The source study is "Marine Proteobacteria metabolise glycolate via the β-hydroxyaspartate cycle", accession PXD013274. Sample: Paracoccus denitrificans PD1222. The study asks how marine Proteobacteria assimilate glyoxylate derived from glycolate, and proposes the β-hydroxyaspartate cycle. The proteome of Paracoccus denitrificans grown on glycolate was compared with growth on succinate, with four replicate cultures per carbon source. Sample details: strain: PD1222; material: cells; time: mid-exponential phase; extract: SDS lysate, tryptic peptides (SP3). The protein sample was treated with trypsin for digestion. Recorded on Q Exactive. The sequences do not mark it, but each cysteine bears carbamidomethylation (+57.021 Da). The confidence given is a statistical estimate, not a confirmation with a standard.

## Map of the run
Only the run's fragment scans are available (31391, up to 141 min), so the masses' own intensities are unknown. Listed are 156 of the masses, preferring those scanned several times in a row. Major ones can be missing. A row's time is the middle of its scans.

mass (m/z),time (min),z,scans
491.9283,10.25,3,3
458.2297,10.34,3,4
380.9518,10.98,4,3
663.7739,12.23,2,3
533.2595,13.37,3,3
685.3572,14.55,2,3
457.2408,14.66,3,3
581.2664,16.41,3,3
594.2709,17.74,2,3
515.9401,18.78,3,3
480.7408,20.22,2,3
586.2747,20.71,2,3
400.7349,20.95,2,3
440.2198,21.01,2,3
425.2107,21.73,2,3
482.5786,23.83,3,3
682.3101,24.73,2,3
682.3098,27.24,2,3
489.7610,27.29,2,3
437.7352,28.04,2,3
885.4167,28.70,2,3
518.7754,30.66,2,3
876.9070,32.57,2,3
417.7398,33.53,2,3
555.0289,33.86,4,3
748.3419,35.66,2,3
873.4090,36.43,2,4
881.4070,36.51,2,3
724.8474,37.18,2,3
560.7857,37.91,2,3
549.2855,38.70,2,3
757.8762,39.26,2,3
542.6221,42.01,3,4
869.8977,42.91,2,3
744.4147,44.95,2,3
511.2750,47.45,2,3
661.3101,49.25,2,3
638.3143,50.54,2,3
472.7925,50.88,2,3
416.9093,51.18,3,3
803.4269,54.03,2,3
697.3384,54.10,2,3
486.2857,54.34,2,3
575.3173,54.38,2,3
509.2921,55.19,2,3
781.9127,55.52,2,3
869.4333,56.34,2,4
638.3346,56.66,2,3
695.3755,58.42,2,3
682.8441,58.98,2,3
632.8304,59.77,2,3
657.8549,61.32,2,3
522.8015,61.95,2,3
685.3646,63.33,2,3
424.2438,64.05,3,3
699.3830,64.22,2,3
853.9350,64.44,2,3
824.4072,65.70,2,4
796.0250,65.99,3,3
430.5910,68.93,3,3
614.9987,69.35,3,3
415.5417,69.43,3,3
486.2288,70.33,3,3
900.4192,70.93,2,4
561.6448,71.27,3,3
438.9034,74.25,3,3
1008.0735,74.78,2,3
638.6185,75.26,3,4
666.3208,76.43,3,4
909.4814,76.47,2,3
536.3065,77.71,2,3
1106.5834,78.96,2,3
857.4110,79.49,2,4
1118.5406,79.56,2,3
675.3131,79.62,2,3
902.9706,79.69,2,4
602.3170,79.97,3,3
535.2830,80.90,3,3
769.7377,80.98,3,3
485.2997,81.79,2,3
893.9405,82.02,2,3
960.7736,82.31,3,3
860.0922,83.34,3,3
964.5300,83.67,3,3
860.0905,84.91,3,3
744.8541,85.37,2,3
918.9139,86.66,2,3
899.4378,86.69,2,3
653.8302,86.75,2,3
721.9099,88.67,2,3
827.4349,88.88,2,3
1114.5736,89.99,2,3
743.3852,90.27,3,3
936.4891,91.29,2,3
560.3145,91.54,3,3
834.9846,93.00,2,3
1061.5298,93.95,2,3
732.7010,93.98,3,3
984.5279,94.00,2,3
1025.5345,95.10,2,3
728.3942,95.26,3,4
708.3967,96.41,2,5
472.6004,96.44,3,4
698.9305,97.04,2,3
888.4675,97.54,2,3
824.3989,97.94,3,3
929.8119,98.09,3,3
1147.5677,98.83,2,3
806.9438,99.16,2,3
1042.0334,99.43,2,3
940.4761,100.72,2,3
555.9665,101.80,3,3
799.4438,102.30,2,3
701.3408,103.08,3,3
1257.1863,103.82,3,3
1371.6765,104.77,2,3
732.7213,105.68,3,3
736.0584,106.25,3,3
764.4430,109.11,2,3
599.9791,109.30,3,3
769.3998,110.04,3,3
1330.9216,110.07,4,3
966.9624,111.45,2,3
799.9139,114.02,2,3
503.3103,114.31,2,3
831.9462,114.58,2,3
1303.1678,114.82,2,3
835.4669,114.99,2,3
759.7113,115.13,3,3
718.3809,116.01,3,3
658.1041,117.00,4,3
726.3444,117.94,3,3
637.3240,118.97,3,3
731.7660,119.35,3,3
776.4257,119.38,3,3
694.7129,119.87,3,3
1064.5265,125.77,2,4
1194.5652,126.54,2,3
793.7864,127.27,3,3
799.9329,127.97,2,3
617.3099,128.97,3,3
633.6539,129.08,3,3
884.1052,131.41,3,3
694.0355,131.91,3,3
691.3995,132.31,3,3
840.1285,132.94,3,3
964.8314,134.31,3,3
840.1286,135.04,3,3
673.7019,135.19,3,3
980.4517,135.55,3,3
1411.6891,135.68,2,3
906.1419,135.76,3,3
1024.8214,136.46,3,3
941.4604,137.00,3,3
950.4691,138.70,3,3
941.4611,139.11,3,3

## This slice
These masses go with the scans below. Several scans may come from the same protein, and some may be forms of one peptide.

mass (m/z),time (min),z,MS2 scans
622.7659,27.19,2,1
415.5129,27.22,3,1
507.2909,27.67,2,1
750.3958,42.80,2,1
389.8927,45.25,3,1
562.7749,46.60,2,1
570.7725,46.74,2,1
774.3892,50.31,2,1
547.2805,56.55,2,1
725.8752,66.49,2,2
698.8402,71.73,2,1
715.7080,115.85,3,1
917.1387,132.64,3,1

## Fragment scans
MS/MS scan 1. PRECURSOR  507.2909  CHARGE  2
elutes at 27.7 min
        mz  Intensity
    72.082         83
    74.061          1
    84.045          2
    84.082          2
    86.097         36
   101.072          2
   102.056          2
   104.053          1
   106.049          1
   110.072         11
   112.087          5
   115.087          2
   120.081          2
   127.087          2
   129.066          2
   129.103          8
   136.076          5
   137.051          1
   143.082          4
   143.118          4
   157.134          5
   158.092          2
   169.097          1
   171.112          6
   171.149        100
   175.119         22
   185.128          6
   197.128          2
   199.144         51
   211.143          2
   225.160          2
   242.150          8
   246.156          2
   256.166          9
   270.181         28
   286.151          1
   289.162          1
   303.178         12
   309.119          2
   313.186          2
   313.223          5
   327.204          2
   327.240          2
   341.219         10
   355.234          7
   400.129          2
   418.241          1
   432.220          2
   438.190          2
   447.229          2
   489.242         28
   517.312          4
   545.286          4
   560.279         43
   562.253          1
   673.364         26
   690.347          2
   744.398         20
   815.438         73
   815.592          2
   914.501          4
Candidates, best first:
* VVAALAGEGAR | almost certain
Source protein: ATP-dependent protease ATPase subunit HslU (hslU, A1B5T0)
Fragment ions: 72.08 = immonium V; 84.05 = immonium E-H2O; 86.10 = immonium L/I; 101.07 = internal AG-CO; 102.06 = immonium E; 112.09 = immonium R-NH3; 115.09 = internal AA-CO; 129.07 = internal AG; 143.08 = internal AA; 143.12 = internal VA-CO; 157.13 = internal AL-CO; 158.09 = y1-NH3; 171.11 = internal VA; 171.15 = a2; 175.12 = y1; 185.13 = internal AL; 199.14 = b2; 242.15 = internal VAA; 246.16 = y2; 256.17 = internal AAL; 270.18 = b3; 286.15 = y3-NH3; 303.18 = y3; 313.19 = internal ALAG; 313.22 = a4; 327.20 = internal AALA; 341.22 = b4; 355.23 = internal VAAL; 432.22 = y4; 489.24 = y5; 560.28 = y6; 673.36 = y7; 744.40 = y8; 815.44 = y9; 914.50 = y10

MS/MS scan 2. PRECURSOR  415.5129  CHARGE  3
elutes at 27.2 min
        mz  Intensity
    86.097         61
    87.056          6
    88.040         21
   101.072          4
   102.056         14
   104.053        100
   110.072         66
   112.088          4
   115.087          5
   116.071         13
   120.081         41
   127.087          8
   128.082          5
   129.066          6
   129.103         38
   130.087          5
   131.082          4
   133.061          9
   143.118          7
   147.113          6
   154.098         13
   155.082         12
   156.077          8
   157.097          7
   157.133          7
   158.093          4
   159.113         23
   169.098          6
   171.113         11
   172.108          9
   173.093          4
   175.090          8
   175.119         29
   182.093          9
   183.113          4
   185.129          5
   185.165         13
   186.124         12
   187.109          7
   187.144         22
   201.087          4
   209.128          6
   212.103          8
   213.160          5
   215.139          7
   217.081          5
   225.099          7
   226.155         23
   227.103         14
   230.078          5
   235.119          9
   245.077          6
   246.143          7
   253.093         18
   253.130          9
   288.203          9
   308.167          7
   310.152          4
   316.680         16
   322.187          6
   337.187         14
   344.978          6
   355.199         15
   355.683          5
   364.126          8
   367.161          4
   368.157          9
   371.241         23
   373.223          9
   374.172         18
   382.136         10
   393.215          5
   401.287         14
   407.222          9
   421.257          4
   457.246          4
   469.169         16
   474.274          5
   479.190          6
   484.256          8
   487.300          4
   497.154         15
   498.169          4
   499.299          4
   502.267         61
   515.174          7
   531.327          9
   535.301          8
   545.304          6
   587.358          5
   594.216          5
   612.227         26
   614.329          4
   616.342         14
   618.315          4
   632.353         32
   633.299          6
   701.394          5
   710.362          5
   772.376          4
Candidates, best first:
* KPEFMDEDHP | almost certain
Source protein: Glycine oxidase (Pden_0041, A1AY14)
Fragment ions: 88.04 = immonium D; 102.06 = immonium E; 104.05 = immonium M; 110.07 = immonium H; 116.07 = y1; 120.08 = immonium F; 169.10 = b3-H2O^2+; 209.13 = b2-NH3; 226.16 = b2; 235.12 = y2-H2O; 253.13 = y2; 337.19 = b3-H2O; 355.20 = b3; 364.13 = internal EDH-H2O; 368.16 = y3; 374.17 = internal PEF; 382.14 = internal EDH; 474.27 = a4; 479.19 = y4-H2O; 484.26 = b4-H2O; 502.27 = b4; 594.22 = y5-H2O; 612.23 = y5

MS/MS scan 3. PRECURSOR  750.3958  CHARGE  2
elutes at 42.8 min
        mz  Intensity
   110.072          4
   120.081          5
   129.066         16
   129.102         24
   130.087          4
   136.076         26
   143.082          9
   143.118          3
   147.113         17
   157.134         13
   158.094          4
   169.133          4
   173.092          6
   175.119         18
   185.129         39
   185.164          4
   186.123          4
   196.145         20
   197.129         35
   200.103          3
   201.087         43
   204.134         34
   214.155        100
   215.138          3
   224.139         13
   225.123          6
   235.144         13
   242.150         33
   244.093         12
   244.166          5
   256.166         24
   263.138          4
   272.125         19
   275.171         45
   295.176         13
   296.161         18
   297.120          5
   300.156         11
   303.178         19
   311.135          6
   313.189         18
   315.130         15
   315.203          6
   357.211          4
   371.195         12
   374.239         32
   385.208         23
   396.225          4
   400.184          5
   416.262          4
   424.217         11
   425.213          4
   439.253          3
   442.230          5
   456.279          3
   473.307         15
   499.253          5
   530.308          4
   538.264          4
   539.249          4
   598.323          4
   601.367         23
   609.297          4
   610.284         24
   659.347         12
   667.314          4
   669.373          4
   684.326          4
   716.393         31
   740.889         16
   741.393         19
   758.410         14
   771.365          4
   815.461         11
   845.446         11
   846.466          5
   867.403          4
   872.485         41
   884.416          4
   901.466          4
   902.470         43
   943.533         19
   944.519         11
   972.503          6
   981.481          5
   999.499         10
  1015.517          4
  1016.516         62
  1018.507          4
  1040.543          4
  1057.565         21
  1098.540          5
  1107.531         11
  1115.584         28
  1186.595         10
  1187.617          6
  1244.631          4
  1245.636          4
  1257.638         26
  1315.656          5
Candidates, best first:
* IAAEVNGSVENIGAR | almost certain
Source protein: ATP-dependent protease ATPase subunit HslU (hslU, A1B5T0)
Fragment ions: 157.13 = a2; 158.09 = y1-NH3; 175.12 = y1; 185.13 = b2; 256.17 = b3; 272.13 = internal AAE; 300.16 = internal AEV; 303.18 = y3; 357.21 = a4; 371.20 = y7-NH3^2+; 385.21 = b4; 400.18 = internal EVNG; 416.26 = y4; 530.31 = y5; 598.32 = b6; 659.35 = y6; 741.39 = parent-H2O^2+; 758.41 = y7; 845.45 = y8; 902.47 = y9; 999.50 = y10-NH3; 1016.52 = y10; 1115.58 = y11; 1244.63 = y12; 1245.64 = y12 13C; 1315.66 = y13
Probably co-isolated: QIAENAGVDGAVVAGK [z=2] - 147.11 = y1; 204.13 = y2; 242.15 = b2; 275.17 = y3; 313.19 = b3; 374.24 = y4; 442.23 = b4; 473.31 = y5; 601.37 = y7; 716.39 = y8; 815.46 = y9; 872.49 = y10; 1057.57 = y12; 1257.64 = y14

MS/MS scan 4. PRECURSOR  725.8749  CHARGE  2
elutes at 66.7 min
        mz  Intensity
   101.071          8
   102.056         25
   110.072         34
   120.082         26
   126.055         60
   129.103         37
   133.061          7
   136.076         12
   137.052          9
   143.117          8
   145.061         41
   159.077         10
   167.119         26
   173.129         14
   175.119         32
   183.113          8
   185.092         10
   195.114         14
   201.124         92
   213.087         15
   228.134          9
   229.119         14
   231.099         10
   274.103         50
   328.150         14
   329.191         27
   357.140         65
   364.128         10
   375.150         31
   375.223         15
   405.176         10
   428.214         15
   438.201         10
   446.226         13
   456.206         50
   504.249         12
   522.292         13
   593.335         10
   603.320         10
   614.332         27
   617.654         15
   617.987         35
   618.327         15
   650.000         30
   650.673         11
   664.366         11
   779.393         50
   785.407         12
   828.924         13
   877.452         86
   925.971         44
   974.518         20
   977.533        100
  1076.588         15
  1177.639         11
Candidates, best first:
* SGETVVVDAAFVEK | almost certain
Source protein: ATP-dependent protease ATPase subunit HslU (hslU, A1B5T0)
Fragment ions: 102.06 = immonium E; 120.08 = immonium F; 129.10 = y1-H2O; 145.06 = b2; 274.10 = b3; 357.14 = b4-H2O; 375.15 = b4; 375.22 = y3; 405.18 = internal DAAF; 456.21 = b5-H2O; 522.29 = y4; 593.34 = y5; 664.37 = y6; 779.39 = y7; 977.53 = y9; 1076.59 = y10; 1177.64 = y11

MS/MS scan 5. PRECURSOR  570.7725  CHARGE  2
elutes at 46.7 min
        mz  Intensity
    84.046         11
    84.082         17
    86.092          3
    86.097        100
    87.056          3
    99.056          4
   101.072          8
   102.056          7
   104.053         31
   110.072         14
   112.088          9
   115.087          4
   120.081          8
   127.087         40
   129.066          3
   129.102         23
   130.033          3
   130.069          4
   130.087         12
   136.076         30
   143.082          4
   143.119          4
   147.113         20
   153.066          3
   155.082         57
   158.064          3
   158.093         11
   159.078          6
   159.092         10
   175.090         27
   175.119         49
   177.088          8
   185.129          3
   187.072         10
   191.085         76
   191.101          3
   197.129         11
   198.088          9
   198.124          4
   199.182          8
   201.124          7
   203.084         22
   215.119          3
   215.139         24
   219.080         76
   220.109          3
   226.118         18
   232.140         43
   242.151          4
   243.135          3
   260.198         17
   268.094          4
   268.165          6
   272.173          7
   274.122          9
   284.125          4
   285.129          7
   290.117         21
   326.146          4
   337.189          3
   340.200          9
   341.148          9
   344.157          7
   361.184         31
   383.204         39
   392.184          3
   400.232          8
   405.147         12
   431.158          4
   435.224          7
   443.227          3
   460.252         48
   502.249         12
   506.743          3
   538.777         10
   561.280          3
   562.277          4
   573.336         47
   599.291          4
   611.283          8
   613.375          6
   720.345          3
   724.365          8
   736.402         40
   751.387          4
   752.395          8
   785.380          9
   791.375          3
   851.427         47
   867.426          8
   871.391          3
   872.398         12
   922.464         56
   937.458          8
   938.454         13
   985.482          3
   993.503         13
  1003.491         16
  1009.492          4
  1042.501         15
Candidates, best first:
* M[Oxidation]AADYLVEGR | almost certain
Source protein: Glycine oxidase (Pden_0041, A1AY14)
Fragment ions: 84.05 = immonium E-H2O; 86.10 = immonium L/I; 102.06 = immonium E; 104.05 = immonium M; 112.09 = immonium R-NH3; 115.09 = internal AA-CO; 136.08 = immonium Y; 143.08 = internal AA; 155.08 = b2-CH4SO; 158.09 = y1-NH3; 159.08 = internal AD-CO; 175.12 = y1; 187.07 = internal AD; 191.09 = a2; 219.08 = b2; 226.12 = b3-CH4SO; 232.14 = y2; 290.12 = b3; 341.15 = b4-CH4SO; 344.16 = y3-NH3; 361.18 = y3; 392.18 = internal DYL; 405.15 = b4; 443.23 = y4-NH3; 460.25 = y4; 538.78 = parent-CH4SO^2+; 573.34 = y5; 736.40 = y6; 851.43 = y7; 922.46 = y8; 993.50 = y9

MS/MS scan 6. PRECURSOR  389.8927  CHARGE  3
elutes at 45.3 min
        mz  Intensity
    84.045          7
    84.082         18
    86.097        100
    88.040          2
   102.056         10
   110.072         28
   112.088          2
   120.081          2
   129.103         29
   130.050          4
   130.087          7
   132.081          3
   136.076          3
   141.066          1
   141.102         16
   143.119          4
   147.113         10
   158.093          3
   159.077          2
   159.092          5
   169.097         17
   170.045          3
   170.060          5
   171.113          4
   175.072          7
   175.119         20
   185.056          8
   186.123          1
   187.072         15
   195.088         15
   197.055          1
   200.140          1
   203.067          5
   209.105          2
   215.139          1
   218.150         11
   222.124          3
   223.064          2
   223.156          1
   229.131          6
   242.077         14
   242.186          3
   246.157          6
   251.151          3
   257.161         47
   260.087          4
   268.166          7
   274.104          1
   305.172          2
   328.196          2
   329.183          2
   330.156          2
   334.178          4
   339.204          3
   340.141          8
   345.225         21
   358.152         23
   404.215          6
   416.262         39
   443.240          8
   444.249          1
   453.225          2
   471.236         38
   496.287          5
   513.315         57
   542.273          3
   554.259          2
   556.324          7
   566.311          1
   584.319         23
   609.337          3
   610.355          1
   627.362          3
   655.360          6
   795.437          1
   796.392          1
Candidates, best first:
* HGYLLAPAVAR | almost certain
Source protein: Glycine oxidase (Pden_0041, A1AY14)
Fragment ions: 86.10 = immonium L/I; 110.07 = immonium H; 112.09 = immonium R-NH3; 136.08 = immonium Y; 141.10 = internal AP-CO; 143.12 = internal AV-CO; 158.09 = y1-NH3; 169.10 = internal AP; 171.11 = internal AV; 175.12 = y1; 195.09 = b2; 229.13 = y2-NH3; 246.16 = y2; 257.16 = y5^2+; 268.17 = internal PAV; 328.20 = y3-NH3; 330.16 = a3; 334.18 = internal GYL; 339.20 = internal APAV; 340.14 = b3-H2O; 345.23 = y3; 358.15 = b3; 416.26 = y4; 443.24 = a4; 453.23 = b4-H2O; 471.24 = b4; 496.29 = y5-NH3; 513.32 = y5; 556.32 = a5; 566.31 = b5-H2O; 584.32 = b5; 627.36 = a6; 655.36 = b6

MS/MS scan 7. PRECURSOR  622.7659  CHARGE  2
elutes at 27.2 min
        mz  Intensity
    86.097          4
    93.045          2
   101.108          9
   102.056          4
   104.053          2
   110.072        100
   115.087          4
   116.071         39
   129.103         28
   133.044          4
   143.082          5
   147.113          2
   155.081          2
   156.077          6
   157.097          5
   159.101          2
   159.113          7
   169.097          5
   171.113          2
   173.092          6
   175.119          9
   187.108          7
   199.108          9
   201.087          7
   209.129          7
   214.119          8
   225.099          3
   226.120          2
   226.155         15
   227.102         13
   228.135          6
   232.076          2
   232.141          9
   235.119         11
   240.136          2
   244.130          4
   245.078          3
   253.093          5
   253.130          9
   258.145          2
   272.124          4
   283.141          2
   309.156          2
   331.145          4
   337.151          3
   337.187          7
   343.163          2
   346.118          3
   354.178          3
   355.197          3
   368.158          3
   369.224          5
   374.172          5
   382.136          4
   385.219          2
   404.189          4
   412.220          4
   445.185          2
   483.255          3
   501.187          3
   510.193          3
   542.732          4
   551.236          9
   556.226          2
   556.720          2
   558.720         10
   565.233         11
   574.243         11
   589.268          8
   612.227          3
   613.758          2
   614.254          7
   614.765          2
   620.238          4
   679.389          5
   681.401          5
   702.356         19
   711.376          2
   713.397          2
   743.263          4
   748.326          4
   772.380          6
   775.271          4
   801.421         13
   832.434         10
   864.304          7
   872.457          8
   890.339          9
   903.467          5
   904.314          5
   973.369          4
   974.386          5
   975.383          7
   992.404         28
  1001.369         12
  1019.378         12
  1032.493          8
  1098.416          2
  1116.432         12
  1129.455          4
The same neutral mass as scan 2, in a different charge state and at about the same time. The peaks in common include scan 2's b2, b3, y1, y2, y3 and y5.
Candidates, best first:
* KPEFMDEDHP | almost certain
Source protein: Glycine oxidase (Pden_0041, A1AY14)
Fragment ions: 101.11 = a1; 102.06 = immonium E; 104.05 = immonium M; 110.07 = immonium H; 116.07 = y1; 199.11 = internal PE-CO; 209.13 = b2-NH3; 225.10 = internal DH-CO; 226.16 = b2; 227.10 = internal PE; 235.12 = y2-H2O; 245.08 = internal DE; 253.09 = internal DH; 253.13 = y2; 337.19 = b3-H2O; 355.20 = b3; 368.16 = y3; 374.17 = internal PEF; 382.14 = internal EDH; 501.19 = y8-H2O^2+; 510.19 = y8^2+; 556.23 = b9-H2O^2+; 556.72 = b9-NH3^2+; 558.72 = y9^2+; 565.23 = b9^2+; 612.23 = y5; 613.76 = parent-H2O^2+; 614.25 = parent-NH3^2+; 620.24 = internal PEFMD; 743.26 = y6; 748.33 = b6; 890.34 = y7; 974.39 = b8-H2O; 975.38 = b8-NH3; 992.40 = b8; 1001.37 = y8-H2O; 1019.38 = y8; 1098.42 = y9-H2O; 1116.43 = y9; 1129.46 = b9
Probably co-isolated: VNCAVLNAGDGR [z=2] - 175.12 = y1; 214.12 = b2; 232.14 = y2; 404.19 = y4; 445.19 = b4; 589.27 = y6; 702.36 = y7; 801.42 = y8; 872.46 = y9; 1032.49 = y10

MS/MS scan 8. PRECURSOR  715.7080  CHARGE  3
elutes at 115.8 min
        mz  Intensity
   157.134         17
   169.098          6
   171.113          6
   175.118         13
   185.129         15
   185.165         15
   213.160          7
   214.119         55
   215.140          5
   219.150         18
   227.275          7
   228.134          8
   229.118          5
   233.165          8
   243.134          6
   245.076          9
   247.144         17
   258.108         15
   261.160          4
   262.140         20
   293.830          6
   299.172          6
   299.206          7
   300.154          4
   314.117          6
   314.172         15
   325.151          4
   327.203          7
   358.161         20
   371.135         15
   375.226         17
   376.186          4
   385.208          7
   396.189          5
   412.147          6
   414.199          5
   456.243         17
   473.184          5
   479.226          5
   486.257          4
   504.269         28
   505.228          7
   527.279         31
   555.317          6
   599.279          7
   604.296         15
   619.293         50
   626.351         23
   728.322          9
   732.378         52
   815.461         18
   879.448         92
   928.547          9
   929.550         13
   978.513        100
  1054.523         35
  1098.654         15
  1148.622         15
Candidates, best first:
* AAALEAVQENGIVFIDEIDK | almost certain
Source protein: ATP-dependent protease ATPase subunit HslU (hslU, A1B5T0)
Fragment ions: 157.13 = internal AL-CO; 171.11 = internal AV; 185.13 = internal AL; 185.17 = internal IV-CO; 213.16 = internal IV; 214.12 = b3; 215.14 = internal LE-CO; 219.15 = internal VF-CO; 228.13 = internal VQ; 229.12 = internal ID; 233.17 = internal FI-CO; 243.13 = internal LE; 245.08 = internal DE; 247.14 = internal VF; 258.11 = internal QE; 261.16 = internal FI; 262.14 = y2; 299.17 = internal AVQ; 299.21 = a4; 300.15 = internal EAV; 314.17 = internal ALE; 327.20 = b4; 358.16 = internal IDE; 375.23 = y3; 376.19 = internal FID; 385.21 = internal AALE; 414.20 = internal ENGI; 456.24 = b5; 486.26 = y4-H2O; 504.27 = y4; 505.23 = internal FIDE; 527.28 = b6; 619.29 = y5; 626.35 = b7; 732.38 = y6; 879.45 = y7; 978.51 = y8; 1054.52 = b11; 1148.62 = y10

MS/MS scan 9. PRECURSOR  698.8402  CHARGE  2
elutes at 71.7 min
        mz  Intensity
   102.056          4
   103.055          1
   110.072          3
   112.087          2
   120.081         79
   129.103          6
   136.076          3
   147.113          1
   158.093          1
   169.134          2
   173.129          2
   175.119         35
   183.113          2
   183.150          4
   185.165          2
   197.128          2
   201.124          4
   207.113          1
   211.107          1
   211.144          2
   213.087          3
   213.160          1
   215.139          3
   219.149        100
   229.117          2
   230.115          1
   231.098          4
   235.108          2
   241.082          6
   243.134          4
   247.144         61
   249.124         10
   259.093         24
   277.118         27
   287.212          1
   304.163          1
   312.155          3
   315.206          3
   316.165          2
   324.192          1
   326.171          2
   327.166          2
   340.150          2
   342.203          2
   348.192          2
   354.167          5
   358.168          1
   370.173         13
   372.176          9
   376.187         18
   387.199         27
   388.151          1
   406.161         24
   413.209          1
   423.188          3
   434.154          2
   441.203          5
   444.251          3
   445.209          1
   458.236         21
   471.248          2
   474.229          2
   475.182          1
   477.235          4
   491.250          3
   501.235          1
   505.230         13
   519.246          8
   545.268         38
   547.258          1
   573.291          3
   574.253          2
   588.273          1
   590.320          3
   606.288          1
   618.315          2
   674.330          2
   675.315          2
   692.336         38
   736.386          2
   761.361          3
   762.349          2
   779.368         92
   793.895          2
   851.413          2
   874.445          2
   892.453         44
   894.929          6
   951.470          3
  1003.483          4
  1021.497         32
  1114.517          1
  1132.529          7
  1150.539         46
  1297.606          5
Candidates, best first:
* VFEELSFSAPDR | almost certain
Source protein: ATP-dependent protease ATPase subunit HslU (hslU, A1B5T0)
Fragment ions: 102.06 = immonium E; 112.09 = immonium R-NH3; 120.08 = immonium F; 158.09 = y1-NH3; 173.13 = internal LS-CO; 175.12 = y1; 183.11 = internal LS-H2O; 201.12 = internal LS; 207.11 = internal SF-CO; 213.09 = internal PD; 215.14 = internal EL-CO; 219.15 = a2; 231.10 = internal EE-CO; 235.11 = internal SF; 241.08 = internal EE-H2O; 243.13 = internal EL; 247.14 = b2; 249.12 = internal FE-CO; 259.09 = internal EE; 277.12 = internal FE; 348.19 = a3; 354.17 = internal EEL-H2O; 370.17 = y3-NH3; 372.18 = internal EEL; 376.19 = b3; 387.20 = y3; 388.15 = internal FEE-H2O; 406.16 = internal FEE; 458.24 = y4; 477.24 = a4; 505.23 = b4; 519.25 = internal FEEL; 545.27 = y5; 590.32 = a5; 618.32 = b5; 674.33 = y6-H2O; 675.32 = y6-NH3; 692.34 = y6; 761.36 = y7-H2O; 762.35 = y7-NH3; 779.37 = y7; 874.45 = y8-H2O; 892.45 = y8; 1003.48 = y9-H2O; 1021.50 = y9; 1132.53 = y10-H2O; 1150.54 = y10; 1297.61 = y11

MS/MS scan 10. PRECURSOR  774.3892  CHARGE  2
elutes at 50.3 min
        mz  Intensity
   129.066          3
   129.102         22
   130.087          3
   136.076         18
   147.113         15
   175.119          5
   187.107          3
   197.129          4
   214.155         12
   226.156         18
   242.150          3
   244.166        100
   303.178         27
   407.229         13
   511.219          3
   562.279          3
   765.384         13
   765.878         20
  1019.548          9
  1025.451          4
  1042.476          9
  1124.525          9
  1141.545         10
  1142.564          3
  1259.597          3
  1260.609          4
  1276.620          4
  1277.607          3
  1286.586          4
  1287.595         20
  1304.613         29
Candidates, best first:
* QLGDDLRDEVYPK | almost certain
Source protein: ATP-dependent protease ATPase subunit HslU (hslU, A1B5T0)
Fragment ions: 129.10 = y1-H2O; 130.09 = y1-NH3; 136.08 = immonium Y; 147.11 = y1; 214.16 = a2; 226.16 = y2-H2O; 242.15 = b2; 244.17 = y2; 407.23 = y3; 511.22 = b5-H2O; 562.28 = b10-H2O^2+; 765.38 = parent-H2O^2+; 765.88 = parent-NH3^2+; 1019.55 = y8; 1025.45 = b9-NH3; 1042.48 = b9; 1124.53 = b10-NH3; 1141.55 = b10; 1276.62 = a11; 1286.59 = b11-H2O; 1287.60 = b11-NH3; 1304.61 = b11

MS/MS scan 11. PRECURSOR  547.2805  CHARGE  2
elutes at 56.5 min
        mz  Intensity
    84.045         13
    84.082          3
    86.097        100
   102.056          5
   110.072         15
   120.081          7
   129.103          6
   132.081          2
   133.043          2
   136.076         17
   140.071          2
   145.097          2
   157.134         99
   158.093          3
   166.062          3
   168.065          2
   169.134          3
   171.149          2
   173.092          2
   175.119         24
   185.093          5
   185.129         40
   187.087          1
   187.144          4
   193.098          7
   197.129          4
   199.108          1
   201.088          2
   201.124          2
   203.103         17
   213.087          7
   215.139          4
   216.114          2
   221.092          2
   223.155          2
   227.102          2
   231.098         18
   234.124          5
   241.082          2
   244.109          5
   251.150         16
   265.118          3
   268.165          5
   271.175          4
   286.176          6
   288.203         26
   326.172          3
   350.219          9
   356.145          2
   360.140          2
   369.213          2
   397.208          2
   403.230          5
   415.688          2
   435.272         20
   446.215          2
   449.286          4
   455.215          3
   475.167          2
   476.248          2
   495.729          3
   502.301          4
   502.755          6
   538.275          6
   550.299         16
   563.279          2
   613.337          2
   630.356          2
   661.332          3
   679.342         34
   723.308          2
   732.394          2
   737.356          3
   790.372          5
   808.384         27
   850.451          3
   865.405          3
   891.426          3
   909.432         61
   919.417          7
Candidates, best first:
* ALTEEDFIR | almost certain
Source protein: ATP-dependent protease ATPase subunit HslU (hslU, A1B5T0)
Fragment ions: 84.05 = immonium E-H2O; 86.10 = immonium L/I; 102.06 = immonium E; 120.08 = immonium F; 157.13 = a2; 158.09 = y1-NH3; 175.12 = y1; 185.13 = b2; 187.14 = internal LT-CO; 197.13 = internal LT-H2O; 203.10 = internal TE-CO; 213.09 = internal TE-H2O; 215.14 = internal LT; 231.10 = internal TE; 268.17 = b3-H2O; 271.18 = y2-NH3; 286.18 = b3; 288.20 = y2; 360.14 = internal TEE; 397.21 = b4-H2O; 435.27 = y3; 446.22 = y7-H2O^2+; 455.22 = y7^2+; 475.17 = internal TEED; 502.76 = y8-H2O^2+; 538.28 = parent-H2O^2+; 550.30 = y4; 661.33 = y5-H2O; 679.34 = y5; 790.37 = y6-H2O; 808.38 = y6; 891.43 = y7-H2O; 909.43 = y7

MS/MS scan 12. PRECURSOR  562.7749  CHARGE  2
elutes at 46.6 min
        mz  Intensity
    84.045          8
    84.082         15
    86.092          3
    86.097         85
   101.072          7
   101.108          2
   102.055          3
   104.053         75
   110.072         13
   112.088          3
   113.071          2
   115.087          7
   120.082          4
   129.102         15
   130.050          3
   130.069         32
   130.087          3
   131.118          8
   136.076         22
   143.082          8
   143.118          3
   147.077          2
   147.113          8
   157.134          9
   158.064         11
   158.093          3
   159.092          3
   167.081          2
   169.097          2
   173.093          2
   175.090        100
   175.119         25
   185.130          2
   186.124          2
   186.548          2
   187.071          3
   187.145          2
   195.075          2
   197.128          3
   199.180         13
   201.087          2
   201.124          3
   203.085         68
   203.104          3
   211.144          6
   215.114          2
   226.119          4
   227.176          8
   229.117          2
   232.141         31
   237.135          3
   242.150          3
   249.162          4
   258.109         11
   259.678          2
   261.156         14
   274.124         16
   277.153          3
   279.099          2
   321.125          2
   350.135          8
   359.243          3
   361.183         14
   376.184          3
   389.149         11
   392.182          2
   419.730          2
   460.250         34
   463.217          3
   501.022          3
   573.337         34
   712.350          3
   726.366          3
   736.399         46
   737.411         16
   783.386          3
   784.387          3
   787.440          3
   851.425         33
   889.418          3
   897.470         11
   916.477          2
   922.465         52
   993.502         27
Compared with scan 5, this peptide measures about 16.00 Da lighter. Shared peaks include scan 5's y2, y3, y4, y5, y6, y7, y8 and y9. Shifted by that mass: scan 5's b2 to 203.09, b3 to 274.12, b4 to 389.15.
Candidates, best first:
* MAADYLVEGR | almost certain
Source protein: Glycine oxidase (Pden_0041, A1AY14)
Fragment ions: 84.05 = immonium E-H2O; 86.10 = immonium L/I; 102.06 = immonium E; 104.05 = immonium M; 112.09 = immonium R-NH3; 115.09 = internal AA-CO; 136.08 = immonium Y; 143.08 = internal AA; 158.09 = y1-NH3; 175.09 = a2; 175.12 = y1; 187.07 = internal AD; 201.12 = internal VE-CO; 203.09 = b2; 215.11 = y2-NH3; 229.12 = internal VE; 232.14 = y2; 249.16 = internal YL-CO; 258.11 = internal AAD; 274.12 = b3; 277.15 = internal YL; 279.10 = internal DY; 350.14 = internal ADY; 361.18 = y3; 389.15 = b4; 392.18 = internal DYL; 460.25 = y4; 463.22 = internal ADYL; 573.34 = y5; 736.40 = y6; 851.43 = y7; 922.47 = y8; 993.50 = y9

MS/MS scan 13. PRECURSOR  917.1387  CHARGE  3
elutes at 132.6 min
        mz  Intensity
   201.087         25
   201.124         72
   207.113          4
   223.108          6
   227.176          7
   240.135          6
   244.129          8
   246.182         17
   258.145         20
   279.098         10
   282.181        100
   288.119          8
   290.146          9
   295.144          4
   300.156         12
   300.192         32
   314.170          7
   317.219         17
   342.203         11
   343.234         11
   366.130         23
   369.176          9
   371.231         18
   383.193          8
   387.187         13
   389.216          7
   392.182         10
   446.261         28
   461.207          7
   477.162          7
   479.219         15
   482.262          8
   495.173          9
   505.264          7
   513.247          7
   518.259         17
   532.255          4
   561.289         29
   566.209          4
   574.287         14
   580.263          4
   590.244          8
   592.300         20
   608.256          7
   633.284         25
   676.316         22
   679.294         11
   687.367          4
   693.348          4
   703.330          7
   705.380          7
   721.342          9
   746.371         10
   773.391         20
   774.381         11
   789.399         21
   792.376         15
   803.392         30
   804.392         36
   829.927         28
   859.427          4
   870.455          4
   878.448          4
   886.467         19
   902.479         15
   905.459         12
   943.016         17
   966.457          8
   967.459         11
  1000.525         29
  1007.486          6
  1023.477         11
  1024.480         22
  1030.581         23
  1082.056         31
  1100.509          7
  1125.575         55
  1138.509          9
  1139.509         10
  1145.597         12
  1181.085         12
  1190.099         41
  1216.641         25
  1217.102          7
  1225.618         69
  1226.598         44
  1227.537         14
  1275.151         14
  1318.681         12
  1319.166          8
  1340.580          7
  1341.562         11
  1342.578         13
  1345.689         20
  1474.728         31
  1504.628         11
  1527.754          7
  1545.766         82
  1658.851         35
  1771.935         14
Candidates, best first:
* LSVAESYDLLIAEEADKLLDDEAVK | almost certain
Source protein: ATP-dependent protease ATPase subunit HslU (hslU, A1B5T0)
Fragment ions: 201.09 = internal AE; 201.12 = b2; 227.18 = internal LL; 240.14 = internal SVA-H2O; 244.13 = internal DK; 246.18 = y2; 258.15 = internal SVA; 279.10 = internal YD; 282.18 = b3-H2O; 288.12 = internal AES; 300.16 = internal VAE; 300.19 = b3; 314.17 = internal IAE; 317.22 = y3; 342.20 = internal DLL; 343.23 = a4; 366.13 = internal SYD; 371.23 = b4; 387.19 = internal SVAE; 392.18 = internal YDL; 446.26 = y4; 482.26 = b5-H2O; 495.17 = internal ESYD; 505.26 = internal YDLL; 561.29 = y5; 676.32 = y6; 773.39 = y14^2+; 789.40 = y7; 829.93 = y15^2+; 886.47 = y16^2+; 902.48 = y8; 943.02 = y17^2+; 1000.53 = y18^2+; 1030.58 = y9; 1082.06 = y19^2+; 1125.58 = y20^2+; 1145.60 = y10; 1181.09 = y21-H2O^2+; 1190.10 = y21^2+; 1216.64 = y11; 1217.10 = b22^2+; 1225.62 = y22^2+; 1275.15 = y23^2+; 1318.68 = y24^2+; 1345.69 = y12; 1474.73 = y13; 1527.75 = y14-H2O; 1545.77 = y14; 1658.85 = y15; 1771.94 = y16

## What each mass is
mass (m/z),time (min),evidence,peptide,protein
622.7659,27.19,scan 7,KPEFMDEDHP,Glycine oxidase (A1AY14)
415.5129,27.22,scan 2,KPEFMDEDHP,Glycine oxidase (A1AY14)
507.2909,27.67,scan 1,VVAALAGEGAR,hslU
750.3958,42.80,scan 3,IAAEVNGSVENIGAR,hslU
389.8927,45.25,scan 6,HGYLLAPAVAR,Glycine oxidase (A1AY14)
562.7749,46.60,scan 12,MAADYLVEGR,Glycine oxidase (A1AY14)
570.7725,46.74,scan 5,M[Oxidation]AADYLVEGR,Glycine oxidase (A1AY14)
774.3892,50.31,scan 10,QLGDDLRDEVYPK,hslU
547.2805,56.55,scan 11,ALTEEDFIR,hslU
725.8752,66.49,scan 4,SGETVVVDAAFVEK,hslU
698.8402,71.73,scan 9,VFEELSFSAPDR,hslU
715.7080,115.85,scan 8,AAALEAVQENGIVFIDEIDK,hslU
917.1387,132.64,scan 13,LSVAESYDLLIAEEADKLLDDEAVK,hslU

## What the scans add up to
- Scans 1, 3, 4, 8, 9, 10, 11 and 13: 8 peptides of ATP-dependent protease ATPase subunit HslU (hslU, A1B5T0). These scans cover residues 39-51, 131-141, 208-252, 326-334, 371-385 and 394-419 of its 435 residues.
- Scans 2, 5, 6, 7 and 12: 3 peptides of Glycine oxidase (Pden_0041, A1AY14). These scans cover residues 295-325 of its 325 residues.